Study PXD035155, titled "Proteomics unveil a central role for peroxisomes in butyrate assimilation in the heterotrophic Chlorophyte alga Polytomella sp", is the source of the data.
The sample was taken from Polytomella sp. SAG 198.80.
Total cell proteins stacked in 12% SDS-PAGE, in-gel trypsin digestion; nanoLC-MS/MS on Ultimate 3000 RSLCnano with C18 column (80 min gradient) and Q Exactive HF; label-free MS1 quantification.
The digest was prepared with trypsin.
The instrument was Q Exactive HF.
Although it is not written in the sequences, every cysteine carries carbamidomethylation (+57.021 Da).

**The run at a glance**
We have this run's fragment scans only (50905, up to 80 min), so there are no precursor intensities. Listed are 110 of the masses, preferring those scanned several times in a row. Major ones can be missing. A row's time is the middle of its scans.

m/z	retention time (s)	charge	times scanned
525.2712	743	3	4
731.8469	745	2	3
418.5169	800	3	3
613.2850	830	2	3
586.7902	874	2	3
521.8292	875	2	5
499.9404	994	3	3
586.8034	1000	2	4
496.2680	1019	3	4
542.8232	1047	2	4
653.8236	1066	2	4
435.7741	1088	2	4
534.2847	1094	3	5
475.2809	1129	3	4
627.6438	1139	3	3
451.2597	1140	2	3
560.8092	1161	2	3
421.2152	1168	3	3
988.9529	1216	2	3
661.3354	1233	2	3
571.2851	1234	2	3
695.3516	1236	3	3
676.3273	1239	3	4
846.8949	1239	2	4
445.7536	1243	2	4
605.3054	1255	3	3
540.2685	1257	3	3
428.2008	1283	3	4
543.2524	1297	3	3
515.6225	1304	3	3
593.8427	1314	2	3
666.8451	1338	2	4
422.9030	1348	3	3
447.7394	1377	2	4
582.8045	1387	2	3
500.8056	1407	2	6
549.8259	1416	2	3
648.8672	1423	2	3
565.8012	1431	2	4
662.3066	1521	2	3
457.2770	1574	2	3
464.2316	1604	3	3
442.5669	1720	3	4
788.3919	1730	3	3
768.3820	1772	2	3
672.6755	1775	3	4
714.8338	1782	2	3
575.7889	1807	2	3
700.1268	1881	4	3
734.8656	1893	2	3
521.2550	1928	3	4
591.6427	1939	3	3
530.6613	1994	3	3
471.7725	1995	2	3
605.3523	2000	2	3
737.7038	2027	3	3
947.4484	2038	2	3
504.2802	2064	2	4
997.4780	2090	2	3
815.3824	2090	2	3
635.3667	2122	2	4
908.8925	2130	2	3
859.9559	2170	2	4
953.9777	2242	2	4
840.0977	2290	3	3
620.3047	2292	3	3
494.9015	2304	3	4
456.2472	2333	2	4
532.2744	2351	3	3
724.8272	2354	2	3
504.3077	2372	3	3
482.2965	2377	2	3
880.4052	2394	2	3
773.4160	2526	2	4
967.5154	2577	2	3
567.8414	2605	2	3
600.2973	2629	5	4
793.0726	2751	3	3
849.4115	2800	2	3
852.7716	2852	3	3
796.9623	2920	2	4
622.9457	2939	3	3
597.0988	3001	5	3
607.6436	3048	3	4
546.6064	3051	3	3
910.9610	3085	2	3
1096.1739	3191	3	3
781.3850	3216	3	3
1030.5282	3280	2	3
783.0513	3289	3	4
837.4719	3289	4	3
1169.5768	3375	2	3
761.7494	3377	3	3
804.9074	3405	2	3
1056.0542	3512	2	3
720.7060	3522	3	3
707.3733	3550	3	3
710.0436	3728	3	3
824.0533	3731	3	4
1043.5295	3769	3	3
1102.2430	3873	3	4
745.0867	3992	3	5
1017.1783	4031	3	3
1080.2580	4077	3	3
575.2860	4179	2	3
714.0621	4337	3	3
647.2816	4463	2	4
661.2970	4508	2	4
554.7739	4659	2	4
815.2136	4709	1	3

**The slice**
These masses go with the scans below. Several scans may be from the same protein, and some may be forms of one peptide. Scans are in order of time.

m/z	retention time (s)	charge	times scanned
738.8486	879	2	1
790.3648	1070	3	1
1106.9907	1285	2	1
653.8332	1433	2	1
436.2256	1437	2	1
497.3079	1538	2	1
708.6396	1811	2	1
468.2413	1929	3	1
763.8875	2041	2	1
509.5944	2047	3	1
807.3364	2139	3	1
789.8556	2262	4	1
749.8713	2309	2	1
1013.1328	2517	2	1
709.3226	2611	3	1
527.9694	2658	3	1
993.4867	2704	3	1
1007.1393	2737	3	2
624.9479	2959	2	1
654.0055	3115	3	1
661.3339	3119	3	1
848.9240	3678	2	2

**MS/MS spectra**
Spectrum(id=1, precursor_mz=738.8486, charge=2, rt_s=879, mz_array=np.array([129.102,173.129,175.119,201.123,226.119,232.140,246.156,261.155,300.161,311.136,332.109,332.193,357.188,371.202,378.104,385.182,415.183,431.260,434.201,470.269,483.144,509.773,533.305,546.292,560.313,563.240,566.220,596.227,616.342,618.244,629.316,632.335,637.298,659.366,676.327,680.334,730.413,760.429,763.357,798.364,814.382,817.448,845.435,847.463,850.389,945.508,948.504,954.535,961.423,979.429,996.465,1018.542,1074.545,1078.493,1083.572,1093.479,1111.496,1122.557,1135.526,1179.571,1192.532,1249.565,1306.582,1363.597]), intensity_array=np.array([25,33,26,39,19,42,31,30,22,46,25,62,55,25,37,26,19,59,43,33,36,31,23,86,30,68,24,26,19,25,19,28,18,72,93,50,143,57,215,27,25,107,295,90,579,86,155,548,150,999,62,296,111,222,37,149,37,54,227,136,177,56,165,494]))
Peak identities: 175.119 is y1 +R; 232.140 is y2 +G; 434.201 is y4 +SD; 563.240 is y5 +E; 676.327 is y6 +L; 763.357 is y7 +S; 850.389 is y8 +S; 979.429 is y9 +E; 1078.493 is y10 +V; 1135.526 is y11 +G; 1192.532 is y12 +G; 1249.565 is y13 +G; 1306.582 is y14 +G; 1363.597 is y15 +G; 961.423 is y9-H2O; 173.129 is int SL-CO; 201.123 is int SL; 332.109 is int ESD
Top hit: IGGGGGVESSLESDGR
Assignment confidence: secure
Other possibilities: nothing close
From: Small-subunit processome Utp12 domain-containing protein (PPAR00522_LOCUS497, A0A7S0Y9E1, Polytomella parva)

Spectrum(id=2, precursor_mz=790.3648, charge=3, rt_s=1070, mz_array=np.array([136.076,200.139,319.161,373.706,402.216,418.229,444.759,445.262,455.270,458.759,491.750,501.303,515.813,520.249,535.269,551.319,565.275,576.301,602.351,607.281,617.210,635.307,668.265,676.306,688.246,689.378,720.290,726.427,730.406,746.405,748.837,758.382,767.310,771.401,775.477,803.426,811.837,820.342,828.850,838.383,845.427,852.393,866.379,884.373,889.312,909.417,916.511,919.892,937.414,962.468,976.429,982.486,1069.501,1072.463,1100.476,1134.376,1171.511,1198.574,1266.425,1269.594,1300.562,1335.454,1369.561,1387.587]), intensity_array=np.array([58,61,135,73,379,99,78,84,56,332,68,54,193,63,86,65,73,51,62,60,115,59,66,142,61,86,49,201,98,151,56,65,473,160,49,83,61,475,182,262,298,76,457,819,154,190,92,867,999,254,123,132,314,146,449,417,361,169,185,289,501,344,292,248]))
Peak identities: 319.161 is y3 +GDK; 418.229 is y4 +V; 602.351 is y6 +AL; 730.406 is y7 +Q; 845.427 is y8 +D; 982.486 is y9 +H; 491.750 is y9²⁺; 535.269 is y10²⁺ +S; 1198.574 is y11 +E; 1269.594 is y12 +A; 635.307 is y12²⁺; 520.249 is b4; 607.281 is b5 +S; 767.310 is b6 +C; 866.379 is b7 +V; 937.414 is b8 +A; 1100.476 is b9 +Y; 1171.511 is b10 +A; 1300.562 is b11 +E; 1387.587 is b12 +S; 820.342 is b14²⁺ +HD; 884.373 is b15²⁺ +Q; 919.892 is b16²⁺ +A; 976.429 is b17²⁺ +L; 1369.561 is b12-H2O; 811.837 is b14-NH3²⁺; 838.383 is a7; 909.417 is a8; 136.076 is imm. Y
Top hit: RYAESCVAYAESHDQALVGDK
Assignment confidence: secure
Other possibilities: nothing close
From: 1,4-alpha-glucan branching enzyme (PPAR00522_LOCUS14959, A0A7S0YKA0, Polytomella parva)

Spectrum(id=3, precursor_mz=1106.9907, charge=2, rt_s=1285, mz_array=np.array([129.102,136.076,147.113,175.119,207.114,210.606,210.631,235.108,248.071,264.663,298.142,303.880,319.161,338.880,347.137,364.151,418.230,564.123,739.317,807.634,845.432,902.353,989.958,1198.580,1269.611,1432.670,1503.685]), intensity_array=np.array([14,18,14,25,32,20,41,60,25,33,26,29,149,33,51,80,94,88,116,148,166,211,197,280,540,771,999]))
Relative to scan 2, the neutral mass is about 156.11 Da lighter. Shared peaks include scan 2's y3, y4, y8, y11 and y12. Shifted by that mass: that scan's b4 to 364.151 (b3 here).
Peak identities: 147.113 is y1 +K; 319.161 is y3 +GD; 418.230 is y4 +V; 845.432 is y8; 1198.580 is y11 +ESH; 1269.611 is y12 +A; 1432.670 is y13 +Y; 235.108 is b2 +YA; 364.151 is b3 +E; 129.102 is y1-H2O; 207.114 is a2; 248.071 is int SC; 347.137 is int SCV; 136.076 is imm. Y
Top hit: YAESCVAYAESHDQALVGDK
Assignment confidence: secure
Other possibilities: nothing close
From: 1,4-alpha-glucan branching enzyme (PPAR00522_LOCUS14959, A0A7S0YKA0, Polytomella parva)

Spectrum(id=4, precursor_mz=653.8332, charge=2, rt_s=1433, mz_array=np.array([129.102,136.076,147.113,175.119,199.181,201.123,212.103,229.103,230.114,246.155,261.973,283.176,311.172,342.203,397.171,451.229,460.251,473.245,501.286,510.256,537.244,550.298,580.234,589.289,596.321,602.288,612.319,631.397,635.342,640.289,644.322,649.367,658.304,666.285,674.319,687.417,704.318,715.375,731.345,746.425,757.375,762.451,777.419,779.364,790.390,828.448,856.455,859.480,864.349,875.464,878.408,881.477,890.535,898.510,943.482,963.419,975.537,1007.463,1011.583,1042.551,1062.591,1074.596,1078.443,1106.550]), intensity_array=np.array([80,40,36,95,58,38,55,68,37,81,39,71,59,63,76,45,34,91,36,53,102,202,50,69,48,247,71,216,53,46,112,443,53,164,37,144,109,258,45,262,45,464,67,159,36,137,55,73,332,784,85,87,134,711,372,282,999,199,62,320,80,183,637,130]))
Peak identities: 175.119 is y1 +R; 451.229 is y3 +FE; 550.298 is y4 +V; 649.367 is y5 +V; 762.451 is y6 +L; 1062.591 is y9 +GDK; 596.321 is y10²⁺ +E; 658.304 is b6; 757.375 is b7 +V; 640.289 is b6-H2O
Top hit: DEGDKLVVFER
Assignment confidence: secure
Other possibilities: nothing close
From: 1,4-alpha-glucan branching enzyme (PPAR00522_LOCUS14959, A0A7S0YKA0, Polytomella parva)

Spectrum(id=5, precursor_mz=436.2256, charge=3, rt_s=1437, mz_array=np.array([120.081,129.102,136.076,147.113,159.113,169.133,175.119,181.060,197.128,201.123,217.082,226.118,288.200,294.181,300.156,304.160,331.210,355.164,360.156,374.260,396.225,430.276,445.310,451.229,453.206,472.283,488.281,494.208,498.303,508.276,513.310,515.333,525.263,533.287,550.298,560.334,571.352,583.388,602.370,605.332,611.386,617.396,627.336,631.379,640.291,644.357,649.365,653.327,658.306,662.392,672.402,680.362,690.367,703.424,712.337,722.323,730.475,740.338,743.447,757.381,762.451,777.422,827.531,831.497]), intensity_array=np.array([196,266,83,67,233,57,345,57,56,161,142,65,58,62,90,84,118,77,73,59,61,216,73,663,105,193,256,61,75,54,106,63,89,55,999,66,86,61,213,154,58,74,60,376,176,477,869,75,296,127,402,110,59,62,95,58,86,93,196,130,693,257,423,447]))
The same neutral mass as scan 4, at another charge and at about the same time. The peaks in common include that scan's b6, b7, y1, y3, y4, y5 and y6.
Peak identities: 175.119 is y1 +R; 304.160 is y2 +E; 451.229 is y3 +F; 226.118 is y3²⁺; 550.298 is y4 +V; 649.365 is y5 +V; 762.451 is y6 +L; 658.306 is b6; 757.381 is b7 +V; 640.291 is b6-H2O; 740.338 is b7-NH3; 217.082 is a2; 120.081 is imm. F
Top hit: DEGDKLVVFER
Assignment confidence: secure
Other possibilities: nothing close
From: 1,4-alpha-glucan branching enzyme (PPAR00522_LOCUS14959, A0A7S0YKA0, Polytomella parva)

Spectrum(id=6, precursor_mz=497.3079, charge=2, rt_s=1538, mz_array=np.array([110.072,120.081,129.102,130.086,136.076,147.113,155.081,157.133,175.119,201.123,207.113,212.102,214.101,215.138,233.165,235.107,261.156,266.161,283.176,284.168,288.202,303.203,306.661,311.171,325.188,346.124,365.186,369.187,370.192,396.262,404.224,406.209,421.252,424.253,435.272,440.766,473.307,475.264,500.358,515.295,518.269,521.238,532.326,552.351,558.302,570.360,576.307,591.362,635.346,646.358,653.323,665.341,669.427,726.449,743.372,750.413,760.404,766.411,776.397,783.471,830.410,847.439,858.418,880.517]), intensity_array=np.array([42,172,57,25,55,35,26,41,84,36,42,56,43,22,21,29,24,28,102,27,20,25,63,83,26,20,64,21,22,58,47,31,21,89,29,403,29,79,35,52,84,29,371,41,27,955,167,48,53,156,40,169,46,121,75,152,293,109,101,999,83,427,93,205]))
Peak identities: 147.113 is y1 +K; 303.203 is y3 +GV; 473.307 is y5 +GL; 570.360 is y6 +P; 669.427 is y7 +V; 726.449 is y8 +G; 783.471 is y9 +G; 880.517 is y10 +P; 440.766 is y10²⁺; 325.188 is b4; 424.253 is b5 +V; 129.102 is y1-H2O; 130.086 is y1-NH3; 396.262 is a5; 155.081 is int PG; 212.102 is int PGG; 311.171 is int PGGV
Top hit: LPGGVPGLGVK
Assignment confidence: secure
Other possibilities: nothing close
From: 1,4-alpha-glucan branching enzyme (PPAR00522_LOCUS14959, A0A7S0YKA0, Polytomella parva)

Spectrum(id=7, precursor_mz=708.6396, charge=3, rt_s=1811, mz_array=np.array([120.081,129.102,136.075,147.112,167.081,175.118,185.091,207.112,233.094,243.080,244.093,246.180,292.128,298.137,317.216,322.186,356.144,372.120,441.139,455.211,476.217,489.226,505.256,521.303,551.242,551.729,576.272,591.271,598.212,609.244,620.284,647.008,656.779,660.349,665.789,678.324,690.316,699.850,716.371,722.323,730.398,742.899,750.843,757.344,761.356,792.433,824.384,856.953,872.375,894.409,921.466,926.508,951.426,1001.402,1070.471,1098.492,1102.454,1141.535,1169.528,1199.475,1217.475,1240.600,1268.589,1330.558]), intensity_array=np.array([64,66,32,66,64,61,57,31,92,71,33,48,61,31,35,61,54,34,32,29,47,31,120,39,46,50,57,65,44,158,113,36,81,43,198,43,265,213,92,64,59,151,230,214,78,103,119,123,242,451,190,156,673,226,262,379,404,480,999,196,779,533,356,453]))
Peak identities: 147.112 is y1 +K; 505.256 is y5; 620.284 is y6 +D; 757.344 is y7 +H; 872.375 is y8 +D; 1001.402 is y9 +E; 1102.454 is y10 +T; 551.729 is y10²⁺; 1217.475 is y11 +D; 609.244 is y11²⁺; 1330.558 is y12 +L; 665.789 is y12²⁺; 722.323 is y13²⁺ +L; 750.843 is y14²⁺ +G; 824.384 is y15²⁺ +F; 129.102 is y1-H2O; 1199.475 is y11-H2O; 656.779 is y12-H2O²⁺; 243.080 is b2-H2O; 372.120 is b3-H2O; 233.094 is a2; 292.128 is int SFG; 120.081 is imm. F
Top hit: EMESFGLLDTEDHDGTAEK
Assignment confidence: secure
Other possibilities: nothing close
From: Transmembrane protein 45B (PPAR00522_LOCUS6261, A0A7S0UV12, Polytomella parva)

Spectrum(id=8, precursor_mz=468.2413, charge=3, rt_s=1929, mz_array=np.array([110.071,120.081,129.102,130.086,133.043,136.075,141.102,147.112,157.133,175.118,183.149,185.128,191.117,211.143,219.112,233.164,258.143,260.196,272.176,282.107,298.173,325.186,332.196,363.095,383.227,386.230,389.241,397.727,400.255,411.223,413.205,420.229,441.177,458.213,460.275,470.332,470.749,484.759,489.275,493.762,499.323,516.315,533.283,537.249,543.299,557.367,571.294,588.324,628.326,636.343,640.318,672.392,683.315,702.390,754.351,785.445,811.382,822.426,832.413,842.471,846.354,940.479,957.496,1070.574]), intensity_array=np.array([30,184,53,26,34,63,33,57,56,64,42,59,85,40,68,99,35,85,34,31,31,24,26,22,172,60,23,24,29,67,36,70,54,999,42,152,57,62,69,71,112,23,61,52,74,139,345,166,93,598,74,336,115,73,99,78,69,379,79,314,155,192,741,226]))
Peak identities: 147.112 is y1 +K; 260.196 is y2 +L; 470.332 is y4 +PI; 557.367 is y5 +S; 672.392 is y6 +D; 832.413 is y7 +C; 458.213 is b3 +RWD; 571.294 is b4 +L; 846.354 is b6 +CD; 129.102 is y1-H2O; 130.086 is y1-NH3; 543.299 is a4; 298.173 is int SPI; 363.095 is int CDS; 413.205 is int DSPI; 133.043 is imm. C(cam)
Top hit: RWDLCDSPILK
Assignment confidence: secure
Other possibilities: nothing close
From: 1,4-alpha-glucan branching enzyme (PPAR00522_LOCUS14959, A0A7S0YKA0, Polytomella parva)

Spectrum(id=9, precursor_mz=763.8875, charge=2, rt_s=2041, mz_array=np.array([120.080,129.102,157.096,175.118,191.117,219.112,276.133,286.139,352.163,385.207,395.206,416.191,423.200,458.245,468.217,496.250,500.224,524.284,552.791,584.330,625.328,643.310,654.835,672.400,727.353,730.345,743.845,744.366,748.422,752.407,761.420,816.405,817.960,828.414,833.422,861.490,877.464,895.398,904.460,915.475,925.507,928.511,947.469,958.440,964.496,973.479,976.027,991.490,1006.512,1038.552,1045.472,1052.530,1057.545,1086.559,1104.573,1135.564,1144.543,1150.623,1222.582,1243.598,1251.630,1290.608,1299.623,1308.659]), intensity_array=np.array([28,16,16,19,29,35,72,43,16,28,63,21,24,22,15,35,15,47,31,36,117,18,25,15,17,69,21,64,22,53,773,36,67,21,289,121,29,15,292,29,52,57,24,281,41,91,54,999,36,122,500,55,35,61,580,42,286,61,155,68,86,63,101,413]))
Peak identities: 175.118 is y1 +R; 524.284 is y4 +YVS; 625.328 is y5 +T; 833.422 is y7 +AH; 904.460 is y8 +A; 991.490 is y9 +S; 496.250 is y9²⁺; 1104.573 is y10 +L; 552.791 is y10²⁺; 1308.659 is y12 +GF; 654.835 is y12²⁺; 219.112 is b2 +AF; 276.133 is b3 +G; 423.200 is b4 +F; 973.479 is y9-H2O; 1086.559 is y10-H2O; 191.117 is a2; 395.206 is a4; 352.163 is int FGF; 120.080 is imm. F
Top hit: AFGFLSAAHTYVSR
Assignment confidence: secure
Other possibilities: nothing close
From: 1,4-alpha-glucan branching enzyme (PPAR00522_LOCUS14959, A0A7S0YKA0, Polytomella parva)

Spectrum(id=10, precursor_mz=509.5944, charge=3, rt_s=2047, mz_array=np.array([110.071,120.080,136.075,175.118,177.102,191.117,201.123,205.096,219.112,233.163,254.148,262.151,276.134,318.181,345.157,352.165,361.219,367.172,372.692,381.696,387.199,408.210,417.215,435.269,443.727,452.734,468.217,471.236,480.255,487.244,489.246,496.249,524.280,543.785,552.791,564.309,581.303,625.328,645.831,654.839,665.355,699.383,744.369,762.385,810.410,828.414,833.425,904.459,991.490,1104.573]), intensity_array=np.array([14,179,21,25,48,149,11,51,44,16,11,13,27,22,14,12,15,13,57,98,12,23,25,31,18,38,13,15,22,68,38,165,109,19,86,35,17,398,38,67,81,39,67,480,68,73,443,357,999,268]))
Same neutral mass as scan 9, in a different charge state and at about the same time. Shared peaks include that scan's y5, y7, y8, y9, y9²⁺, y10, y10²⁺ and y12²⁺.
Peak identities: 175.118 is y1 +R; 262.151 is y2 +S; 361.219 is y3 +V; 524.280 is y4 +Y; 625.328 is y5 +T; 762.385 is y6 +H; 381.696 is y6²⁺; 833.425 is y7 +A; 417.215 is y7²⁺; 904.459 is y8 +A; 452.734 is y8²⁺; 991.490 is y9 +S; 496.249 is y9²⁺; 1104.573 is y10 +L; 552.791 is y10²⁺; 654.839 is y12²⁺ +GF; 219.112 is b2 +AF; 276.134 is b3 +G; 744.369 is y6-H2O; 372.692 is y6-H2O²⁺; 408.210 is y7-H2O²⁺; 443.727 is y8-H2O²⁺; 487.244 is y9-H2O²⁺; 543.785 is y10-H2O²⁺; 645.831 is y12-H2O²⁺; 191.117 is a2; 177.102 is int FG-CO; 201.123 is int LS; 205.096 is int FG; 318.181 is int GFL; 352.165 is int FGF; 367.172 is int SAAH; 110.071 is imm. H; 120.080 is imm. F; 136.075 is imm. Y
Top hit: AFGFLSAAHTYVSR
Assignment confidence: secure
Other possibilities: nothing close
From: 1,4-alpha-glucan branching enzyme (PPAR00522_LOCUS14959, A0A7S0YKA0, Polytomella parva)

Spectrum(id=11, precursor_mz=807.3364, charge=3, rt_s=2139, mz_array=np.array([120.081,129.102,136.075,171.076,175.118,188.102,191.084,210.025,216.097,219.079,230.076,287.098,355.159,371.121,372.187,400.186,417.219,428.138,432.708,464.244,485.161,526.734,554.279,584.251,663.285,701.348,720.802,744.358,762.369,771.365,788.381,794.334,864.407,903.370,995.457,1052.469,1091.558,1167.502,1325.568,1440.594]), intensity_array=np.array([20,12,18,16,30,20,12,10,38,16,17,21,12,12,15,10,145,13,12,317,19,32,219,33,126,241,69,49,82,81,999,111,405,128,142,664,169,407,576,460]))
Peak identities: 175.118 is y1 +R; 417.219 is y4 +GGQ; 554.279 is y5 +H; 701.348 is y6 +F; 864.407 is y7 +Y; 432.708 is y7²⁺; 995.457 is y8 +M; 1052.469 is y9 +G; 526.734 is y9²⁺; 1167.502 is y10 +D; 584.251 is y10²⁺; 1325.568 is y12 +GT; 663.285 is y12²⁺; 1440.594 is y13 +D; 720.802 is y13²⁺; 794.334 is y14²⁺ +F; 903.370 is y16²⁺ +SM; 216.097 is b2 +NT; 428.138 is b4-NH3; 485.161 is b5-NH3; 188.102 is a2; 191.084 is int SM-CO; 219.079 is int SM; 230.076 is int ND; 287.098 is int NDG; 120.081 is imm. F; 136.075 is imm. Y
Top hit: NTNDGISMFDGTDGMYFHGGQR
Assignment confidence: secure
Other possibilities: nothing close
From: 1,4-alpha-glucan branching enzyme (PPAR00522_LOCUS14959, A0A7S0YKA0, Polytomella parva)

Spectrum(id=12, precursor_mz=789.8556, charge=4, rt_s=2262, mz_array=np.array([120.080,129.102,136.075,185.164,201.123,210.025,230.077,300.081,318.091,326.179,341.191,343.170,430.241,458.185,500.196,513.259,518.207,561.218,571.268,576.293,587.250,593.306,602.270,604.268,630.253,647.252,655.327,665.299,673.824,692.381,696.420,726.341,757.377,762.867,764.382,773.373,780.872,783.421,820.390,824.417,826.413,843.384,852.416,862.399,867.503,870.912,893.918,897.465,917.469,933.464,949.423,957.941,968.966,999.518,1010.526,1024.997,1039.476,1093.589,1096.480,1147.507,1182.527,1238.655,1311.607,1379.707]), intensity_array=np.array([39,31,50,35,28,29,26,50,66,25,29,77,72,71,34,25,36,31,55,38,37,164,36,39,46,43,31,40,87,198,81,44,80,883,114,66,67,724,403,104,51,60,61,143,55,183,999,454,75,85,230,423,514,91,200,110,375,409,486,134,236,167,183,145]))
Peak identities: 430.241 is y4; 593.306 is y5 +Y; 692.381 is y6 +V; 1311.607 is y11; 762.867 is y13²⁺ +GR; 820.390 is y14²⁺ +D; 893.918 is y15²⁺ +F; 957.941 is y16²⁺ +Q; 1039.476 is y17²⁺ +Y; 1182.527 is y20²⁺ +ATN; 318.091 is b3 +DSD; 518.207 is b5 +VT; 326.179 is y3-NH3; 949.423 is y16-NH3²⁺; 300.081 is b3-H2O; 500.196 is b5-H2O; 201.123 is int VT; 120.080 is imm. F; 136.075 is imm. Y
Top hit: DSDVTFQATNYQFDGRPCSFQVYSPAR
Assignment confidence: probable
Other possibilities: nothing close
From: 1,4-alpha-glucan branching enzyme (PPAR00522_LOCUS14959, A0A7S0YKA0, Polytomella parva)

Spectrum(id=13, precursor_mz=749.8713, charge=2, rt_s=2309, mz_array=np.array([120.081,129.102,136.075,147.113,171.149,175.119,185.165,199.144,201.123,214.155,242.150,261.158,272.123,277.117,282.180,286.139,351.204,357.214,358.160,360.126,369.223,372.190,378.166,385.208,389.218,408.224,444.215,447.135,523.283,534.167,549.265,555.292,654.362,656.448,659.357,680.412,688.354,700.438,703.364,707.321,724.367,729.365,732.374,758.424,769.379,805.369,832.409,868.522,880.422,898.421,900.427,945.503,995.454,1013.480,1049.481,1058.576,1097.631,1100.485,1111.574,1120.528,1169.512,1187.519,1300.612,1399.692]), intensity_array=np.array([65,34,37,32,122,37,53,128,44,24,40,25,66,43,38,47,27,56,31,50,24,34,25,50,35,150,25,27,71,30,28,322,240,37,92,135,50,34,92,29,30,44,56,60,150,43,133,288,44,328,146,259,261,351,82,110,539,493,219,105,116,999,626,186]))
Peak identities: 147.113 is y1 +K; 351.204 is y3 +GF; 408.224 is y4 +G; 555.292 is y5 +F; 654.362 is y6 +V; 769.379 is y7 +D; 898.421 is y8 +E; 1100.485 is y10 +SD; 1187.519 is y11 +S; 1300.612 is y12 +L; 1399.692 is y13 +V; 199.144 is b2 +VV; 129.102 is y1-H2O; 880.422 is y8-H2O; 995.454 is y9-H2O; 1169.512 is y11-H2O; 171.149 is a2; 201.123 is int LS; 447.135 is int SDED; 120.081 is imm. F
Top hit: VVLSSDEDVFGGFK
Assignment confidence: secure
Other possibilities: nothing close
From: 1,4-alpha-glucan branching enzyme (PPAR00522_LOCUS14959, A0A7S0YKA0, Polytomella parva)

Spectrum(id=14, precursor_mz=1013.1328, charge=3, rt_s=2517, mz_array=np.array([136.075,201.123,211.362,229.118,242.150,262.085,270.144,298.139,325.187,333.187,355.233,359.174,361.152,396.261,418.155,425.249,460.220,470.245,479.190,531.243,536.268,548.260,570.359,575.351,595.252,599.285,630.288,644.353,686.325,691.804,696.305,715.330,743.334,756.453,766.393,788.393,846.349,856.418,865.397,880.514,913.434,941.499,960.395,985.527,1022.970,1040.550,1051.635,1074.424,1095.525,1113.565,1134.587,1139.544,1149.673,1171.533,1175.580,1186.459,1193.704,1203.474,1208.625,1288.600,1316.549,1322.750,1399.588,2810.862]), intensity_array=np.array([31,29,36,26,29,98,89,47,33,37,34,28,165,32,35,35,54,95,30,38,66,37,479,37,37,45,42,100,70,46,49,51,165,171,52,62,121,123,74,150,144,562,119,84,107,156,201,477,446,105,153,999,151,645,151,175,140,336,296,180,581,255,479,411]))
Peak identities: 570.359 is y6; 880.514 is y10; 575.351 is y12²⁺ +RL; 1022.970 is y19²⁺; 1171.533 is y22²⁺ +PAE; 1288.600 is y24²⁺ +YA; 262.085 is b2 +TC; 361.152 is b3 +V; 460.220 is b4 +V; 1139.544 is y22-CH4SO²⁺; 136.075 is imm. Y
Top hit: TCVVYAPAEWCDM[+15.9949]DGDRLPGGVPGLGVK selected as M+2
Assignment confidence: probable
Other possibilities: TCVVYAPAEW[+15.9949]CDMDGDRLPGGVPGLGVK selected as M+2 - outside chance
Too few site-determining ions to place the modification firmly.
From: 1,4-alpha-glucan branching enzyme (PPAR00522_LOCUS14959, A0A7S0YKA0, Polytomella parva)

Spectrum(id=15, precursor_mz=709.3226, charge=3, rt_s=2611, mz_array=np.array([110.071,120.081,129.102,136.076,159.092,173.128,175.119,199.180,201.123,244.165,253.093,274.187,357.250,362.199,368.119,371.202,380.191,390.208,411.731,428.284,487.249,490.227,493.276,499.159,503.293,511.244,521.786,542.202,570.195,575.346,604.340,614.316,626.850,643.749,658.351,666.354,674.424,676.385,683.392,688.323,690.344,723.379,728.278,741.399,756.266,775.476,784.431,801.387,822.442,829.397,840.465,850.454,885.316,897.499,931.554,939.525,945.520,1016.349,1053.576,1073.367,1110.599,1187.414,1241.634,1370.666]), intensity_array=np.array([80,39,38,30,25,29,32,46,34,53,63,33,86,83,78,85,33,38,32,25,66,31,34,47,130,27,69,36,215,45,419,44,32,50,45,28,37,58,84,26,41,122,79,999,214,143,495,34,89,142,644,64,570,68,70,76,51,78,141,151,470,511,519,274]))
Peak identities: 175.119 is y1 +R; 390.208 is y3 +TN; 503.293 is y4 +L; 604.340 is y5 +T; 741.399 is y6 +H; 371.202 is y6²⁺; 840.465 is y7 +V; 939.525 is y8 +V; 1053.576 is y9 +N; 1110.599 is y10 +G; 1241.634 is y11 +M; 1370.666 is y12 +E; 253.093 is b2 +HD; 368.119 is b3 +D; 499.159 is b4 +M; 570.195 is b5 +A; 756.266 is b6 +W; 885.316 is b7 +E; 1016.349 is b8 +M; 1073.367 is b9 +G; 1187.414 is b10 +N; 643.749 is b11²⁺ +V; 723.379 is y6-H2O; 362.199 is y6-H2O²⁺; 411.731 is y7-H2O²⁺; 542.202 is a5; 728.278 is a6; 110.071 is imm. H; 159.092 is imm. W
Top hit: HDDMAWEMGNVVHTLTNR
Assignment confidence: secure
Other possibilities: nothing close
From: 1,4-alpha-glucan branching enzyme (PPAR00522_LOCUS14959, A0A7S0YKA0, Polytomella parva)

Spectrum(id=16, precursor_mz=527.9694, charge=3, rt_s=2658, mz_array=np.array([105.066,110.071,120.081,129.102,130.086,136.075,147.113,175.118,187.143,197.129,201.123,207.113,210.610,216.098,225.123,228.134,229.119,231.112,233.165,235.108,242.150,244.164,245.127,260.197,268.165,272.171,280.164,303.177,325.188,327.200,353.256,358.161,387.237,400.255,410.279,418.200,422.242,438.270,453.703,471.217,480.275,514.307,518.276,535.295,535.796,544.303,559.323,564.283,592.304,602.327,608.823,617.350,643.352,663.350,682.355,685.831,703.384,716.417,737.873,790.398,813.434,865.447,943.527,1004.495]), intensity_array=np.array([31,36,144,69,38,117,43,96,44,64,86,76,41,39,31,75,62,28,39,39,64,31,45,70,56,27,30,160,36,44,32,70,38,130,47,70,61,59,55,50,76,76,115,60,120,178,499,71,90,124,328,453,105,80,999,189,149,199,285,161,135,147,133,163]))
Peak identities: 175.118 is y1 +R; 303.177 is y2 +Q; 418.200 is y3 +D; 602.327 is y5 +AI; 703.384 is y6 +T; 790.398 is y7 +S; 242.150 is b2 +LQ; 438.270 is b4 +PV; 225.123 is b2-NH3
Top hit: LQPVLGALSTAIDQR
Assignment confidence: probable
Other possibilities: nothing close
From: Small-subunit processome Utp12 domain-containing protein (PPAR00522_LOCUS497, A0A7S0Y9E1, Polytomella parva)

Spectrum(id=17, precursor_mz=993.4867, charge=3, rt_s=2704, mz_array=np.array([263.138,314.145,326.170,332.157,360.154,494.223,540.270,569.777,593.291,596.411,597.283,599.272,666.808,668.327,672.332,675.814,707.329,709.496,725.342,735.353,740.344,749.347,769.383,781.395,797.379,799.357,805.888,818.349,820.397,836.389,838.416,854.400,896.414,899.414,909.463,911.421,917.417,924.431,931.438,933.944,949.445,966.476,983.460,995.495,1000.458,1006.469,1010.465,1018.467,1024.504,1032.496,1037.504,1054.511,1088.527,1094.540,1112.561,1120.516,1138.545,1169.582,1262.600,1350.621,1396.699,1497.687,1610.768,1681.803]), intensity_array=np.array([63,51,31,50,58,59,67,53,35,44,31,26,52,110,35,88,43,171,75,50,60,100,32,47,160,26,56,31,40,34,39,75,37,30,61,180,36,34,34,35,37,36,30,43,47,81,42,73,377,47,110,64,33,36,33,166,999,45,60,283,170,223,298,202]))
Peak identities: nothing assigned
Top hit: not identified

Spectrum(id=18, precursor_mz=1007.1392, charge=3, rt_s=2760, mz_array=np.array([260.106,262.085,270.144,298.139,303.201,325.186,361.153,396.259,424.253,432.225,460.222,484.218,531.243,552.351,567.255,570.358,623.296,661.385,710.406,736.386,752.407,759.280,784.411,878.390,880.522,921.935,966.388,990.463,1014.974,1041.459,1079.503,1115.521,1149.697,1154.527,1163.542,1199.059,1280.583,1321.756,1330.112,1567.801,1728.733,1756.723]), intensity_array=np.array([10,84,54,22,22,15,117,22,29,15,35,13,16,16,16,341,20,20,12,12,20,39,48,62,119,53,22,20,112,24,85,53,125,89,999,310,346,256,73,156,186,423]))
Against scan 6, the neutral mass is about 2025.79 Da heavier. The peaks in common include that scan's y3, y6 and y10.
Peak identities: 303.201 is y3 +GVK; 570.358 is y6 +PGL; 880.522 is y10; 1149.697 is y12 +RL; 1321.756 is y14 +GD; 661.385 is y14²⁺; 1567.801 is y16 +MD; 784.411 is y16²⁺; 921.935 is y18²⁺ +CD; 1014.974 is y19²⁺ +W; 1079.503 is y20²⁺ +E; 1163.542 is y22²⁺ +PA; 1199.059 is y23²⁺ +A; 1280.583 is y24²⁺ +Y; 1330.112 is y25²⁺ +V; 262.085 is b2 +TC; 361.153 is b3 +V; 460.222 is b4 +V; 623.296 is b5 +Y; 1154.527 is y22-H2O²⁺; 432.225 is a4; 260.106 is int CV; 298.139 is int PAE; 325.186 is int LPGG; 424.253 is int PGLGV; 484.218 is int PAEW
Top hit: TCVVYAPAEWCDMDGDRLPGGVPGLGVK
Assignment confidence: secure
Other possibilities: nothing close
From: 1,4-alpha-glucan branching enzyme (PPAR00522_LOCUS14959, A0A7S0YKA0, Polytomella parva)

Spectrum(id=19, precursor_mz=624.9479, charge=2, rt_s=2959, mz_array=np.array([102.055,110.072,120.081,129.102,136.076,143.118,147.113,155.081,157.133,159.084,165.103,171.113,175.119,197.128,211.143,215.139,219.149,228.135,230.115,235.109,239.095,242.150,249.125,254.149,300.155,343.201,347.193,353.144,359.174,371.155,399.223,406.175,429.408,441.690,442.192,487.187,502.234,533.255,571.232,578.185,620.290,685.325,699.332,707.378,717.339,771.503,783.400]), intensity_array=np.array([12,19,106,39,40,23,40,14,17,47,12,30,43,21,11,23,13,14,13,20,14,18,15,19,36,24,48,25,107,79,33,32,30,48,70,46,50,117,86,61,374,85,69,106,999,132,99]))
Peak identities: nothing assigned
Top hit: not identified

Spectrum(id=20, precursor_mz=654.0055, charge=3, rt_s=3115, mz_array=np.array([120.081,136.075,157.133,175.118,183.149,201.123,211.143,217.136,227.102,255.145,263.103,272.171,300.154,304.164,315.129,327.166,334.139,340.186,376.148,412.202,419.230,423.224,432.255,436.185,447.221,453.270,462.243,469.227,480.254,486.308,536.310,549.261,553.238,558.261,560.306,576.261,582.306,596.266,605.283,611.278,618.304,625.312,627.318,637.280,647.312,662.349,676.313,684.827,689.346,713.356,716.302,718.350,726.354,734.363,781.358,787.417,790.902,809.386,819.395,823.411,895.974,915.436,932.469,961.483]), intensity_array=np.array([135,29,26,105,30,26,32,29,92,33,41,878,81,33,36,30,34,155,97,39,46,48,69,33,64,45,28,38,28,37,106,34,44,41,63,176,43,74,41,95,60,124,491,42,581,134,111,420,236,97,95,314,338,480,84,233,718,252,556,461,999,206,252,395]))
Peak identities: 175.118 is y1 +R; 272.171 is y2 +P; 647.312 is y5 +PYD; 718.350 is y6 +A; 819.395 is y7 +T; 300.154 is b3 +LAD; 447.221 is b4 +F; 560.306 is b5 +L; 689.346 is b6 +E; 915.436 is b8 +PE; 255.145 is y2-NH3; 157.133 is a2; 419.230 is a4; 334.139 is int ADF; 340.186 is int LEP; 376.148 is int PYD; 453.270 is int PEII; 469.227 is int LEPE; 120.081 is imm. F; 136.075 is imm. Y
Top hit: LADFLEPEIITAPYDPR
Assignment confidence: secure
Other possibilities: nothing close
From: Uncharacterized protein (PPAR00522_LOCUS17535, A0A7S0VJ52, Polytomella parva)

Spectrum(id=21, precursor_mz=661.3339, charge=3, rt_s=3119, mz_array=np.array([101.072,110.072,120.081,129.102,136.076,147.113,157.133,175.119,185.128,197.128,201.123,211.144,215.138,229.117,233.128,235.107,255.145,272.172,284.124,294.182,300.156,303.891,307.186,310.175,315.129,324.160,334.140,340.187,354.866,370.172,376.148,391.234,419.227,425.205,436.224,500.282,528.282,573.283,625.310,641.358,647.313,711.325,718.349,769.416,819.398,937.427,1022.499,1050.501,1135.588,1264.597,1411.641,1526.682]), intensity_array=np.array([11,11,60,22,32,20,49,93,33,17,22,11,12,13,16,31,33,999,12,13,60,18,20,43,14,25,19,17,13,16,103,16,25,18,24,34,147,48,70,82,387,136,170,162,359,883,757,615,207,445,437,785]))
Compared with scan 20, the neutral mass is about 21.99 Da heavier. The peaks in common include that scan's b3, y1, y2, y5, y6 and y7. Moved by the same mass: scan 20's b6 to 711.325, b8 to 937.427.
Peak identities: 175.119 is y1 +R; 272.172 is y2 +P; 647.313 is y5 +PYD; 324.160 is y5²⁺; 718.349 is y6 +A; 819.398 is y7 +T; 185.128 is b2 +LA; 300.156 is b3 +D; 711.325 is b6 +FLE[+21.9819]; 937.427 is b8 +PE; 1050.501 is b9 +I; 255.145 is y2-NH3; 370.172 is y3-NH3; 157.133 is a2; 197.128 is int IT-H2O; 215.138 is int IT; 334.140 is int ADF; 340.187 is int PEI; 376.148 is int PYD; 120.081 is imm. F; 136.076 is imm. Y
Top hit: LADFLEPEIITAPYDPR + a sodium ion in place of a proton (+21.982 Da) (site open)
Assignment confidence: probable
Other possibilities: nothing close
From: Uncharacterized protein (PPAR00522_LOCUS17535, A0A7S0VJ52, Polytomella parva)

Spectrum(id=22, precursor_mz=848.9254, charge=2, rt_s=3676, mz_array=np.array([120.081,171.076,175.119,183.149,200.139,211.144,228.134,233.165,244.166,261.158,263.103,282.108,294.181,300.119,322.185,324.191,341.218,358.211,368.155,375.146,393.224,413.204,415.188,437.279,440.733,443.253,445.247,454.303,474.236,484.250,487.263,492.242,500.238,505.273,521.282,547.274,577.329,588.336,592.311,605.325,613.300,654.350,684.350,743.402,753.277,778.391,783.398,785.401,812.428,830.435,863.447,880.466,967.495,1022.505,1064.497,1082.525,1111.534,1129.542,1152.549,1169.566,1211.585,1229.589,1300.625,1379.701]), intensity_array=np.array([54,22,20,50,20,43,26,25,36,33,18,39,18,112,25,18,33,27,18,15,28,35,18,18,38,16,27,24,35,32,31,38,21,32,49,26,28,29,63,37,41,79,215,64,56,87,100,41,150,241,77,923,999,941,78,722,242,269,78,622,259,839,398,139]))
Peak identities: 505.273 is y4; 592.311 is y5 +S; 778.391 is y6 +W; 1022.505 is y8 +PF; 1169.566 is y9 +F; 1379.701 is y11 +PI; 415.188 is b4; 200.139 is y2-H2O; 487.263 is y4-H2O; 1152.549 is y9-NH3; 171.076 is b2-H2O; 300.119 is b3-H2O; 358.211 is int PIF; 120.081 is imm. F
Top hit: STEPIFPFWSWTAK
Assignment confidence: secure
Other possibilities: nothing close
From: Transmembrane protein 45B (PPAR00522_LOCUS6261, A0A7S0UV12, Polytomella parva)

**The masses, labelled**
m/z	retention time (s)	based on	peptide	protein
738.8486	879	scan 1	IGGGGGVESSLESDGR	Small-subunit processome Utp12 domain-containing protein (A0A7S0Y9E1)
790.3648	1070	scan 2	RYAESCVAYAESHDQALVGDK	1,4-alpha-glucan branching enzyme (A0A7S0YKA0)
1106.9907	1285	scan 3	YAESCVAYAESHDQALVGDK	1,4-alpha-glucan branching enzyme (A0A7S0YKA0)
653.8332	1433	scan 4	DEGDKLVVFER	1,4-alpha-glucan branching enzyme (A0A7S0YKA0)
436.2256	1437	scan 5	DEGDKLVVFER	1,4-alpha-glucan branching enzyme (A0A7S0YKA0)
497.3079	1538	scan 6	LPGGVPGLGVK	1,4-alpha-glucan branching enzyme (A0A7S0YKA0)
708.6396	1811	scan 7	EMESFGLLDTEDHDGTAEK	Transmembrane protein 45B (A0A7S0UV12)
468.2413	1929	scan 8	RWDLCDSPILK	1,4-alpha-glucan branching enzyme (A0A7S0YKA0)
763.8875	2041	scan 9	AFGFLSAAHTYVSR	1,4-alpha-glucan branching enzyme (A0A7S0YKA0)
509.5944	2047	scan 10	AFGFLSAAHTYVSR	1,4-alpha-glucan branching enzyme (A0A7S0YKA0)
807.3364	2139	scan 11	NTNDGISMFDGTDGMYFHGGQR	1,4-alpha-glucan branching enzyme (A0A7S0YKA0)
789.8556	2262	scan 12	DSDVTFQATNYQFDGRPCSFQVYSPAR	1,4-alpha-glucan branching enzyme (A0A7S0YKA0)
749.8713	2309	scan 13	VVLSSDEDVFGGFK	1,4-alpha-glucan branching enzyme (A0A7S0YKA0)
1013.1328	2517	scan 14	TCVVYAPAEWCDM[+15.9949]DGDRLPGGVPGLGVK selected as M+2 (site uncertain)	1,4-alpha-glucan branching enzyme (A0A7S0YKA0)
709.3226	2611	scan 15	HDDMAWEMGNVVHTLTNR	1,4-alpha-glucan branching enzyme (A0A7S0YKA0)
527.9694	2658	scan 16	LQPVLGALSTAIDQR	Small-subunit processome Utp12 domain-containing protein (A0A7S0Y9E1)
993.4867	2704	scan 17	unknown	-
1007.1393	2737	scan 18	TCVVYAPAEWCDMDGDRLPGGVPGLGVK	1,4-alpha-glucan branching enzyme (A0A7S0YKA0)
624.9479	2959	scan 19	unknown	-
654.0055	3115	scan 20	LADFLEPEIITAPYDPR	Uncharacterized protein (A0A7S0VJ52)
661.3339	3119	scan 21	LADFLEPEIITAPYDPR, carrying a sodium ion in place of a proton (+21.982 Da) at an undetermined site	Uncharacterized protein (A0A7S0VJ52)
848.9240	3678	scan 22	STEPIFPFWSWTAK	Transmembrane protein 45B (A0A7S0UV12)

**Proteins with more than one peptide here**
- Scans 1 and 16: 2 peptides of Small-subunit processome Utp12 domain-containing protein (PPAR00522_LOCUS497, A0A7S0Y9E1, Polytomella parva). These scans cover residues 692-707 and 777-791 of its 895 residues.
- Scans 2, 3, 4, 5, 6, 8, 9, 10, 11, 12, 13, 14, 15 and 18: 11 peptides of 1,4-alpha-glucan branching enzyme (PPAR00522_LOCUS14959, A0A7S0YKA0, Polytomella parva). These scans cover residues 464-485, 619-657, 749-759, 776-789, 791-801, 831-844 and 849-903 of its 911 residues.
- Scans 7 and 22: 2 peptides of Transmembrane protein 45B (PPAR00522_LOCUS6261, A0A7S0UV12, Polytomella parva). These scans cover residues 69-82 and 298-316 of its 328 residues.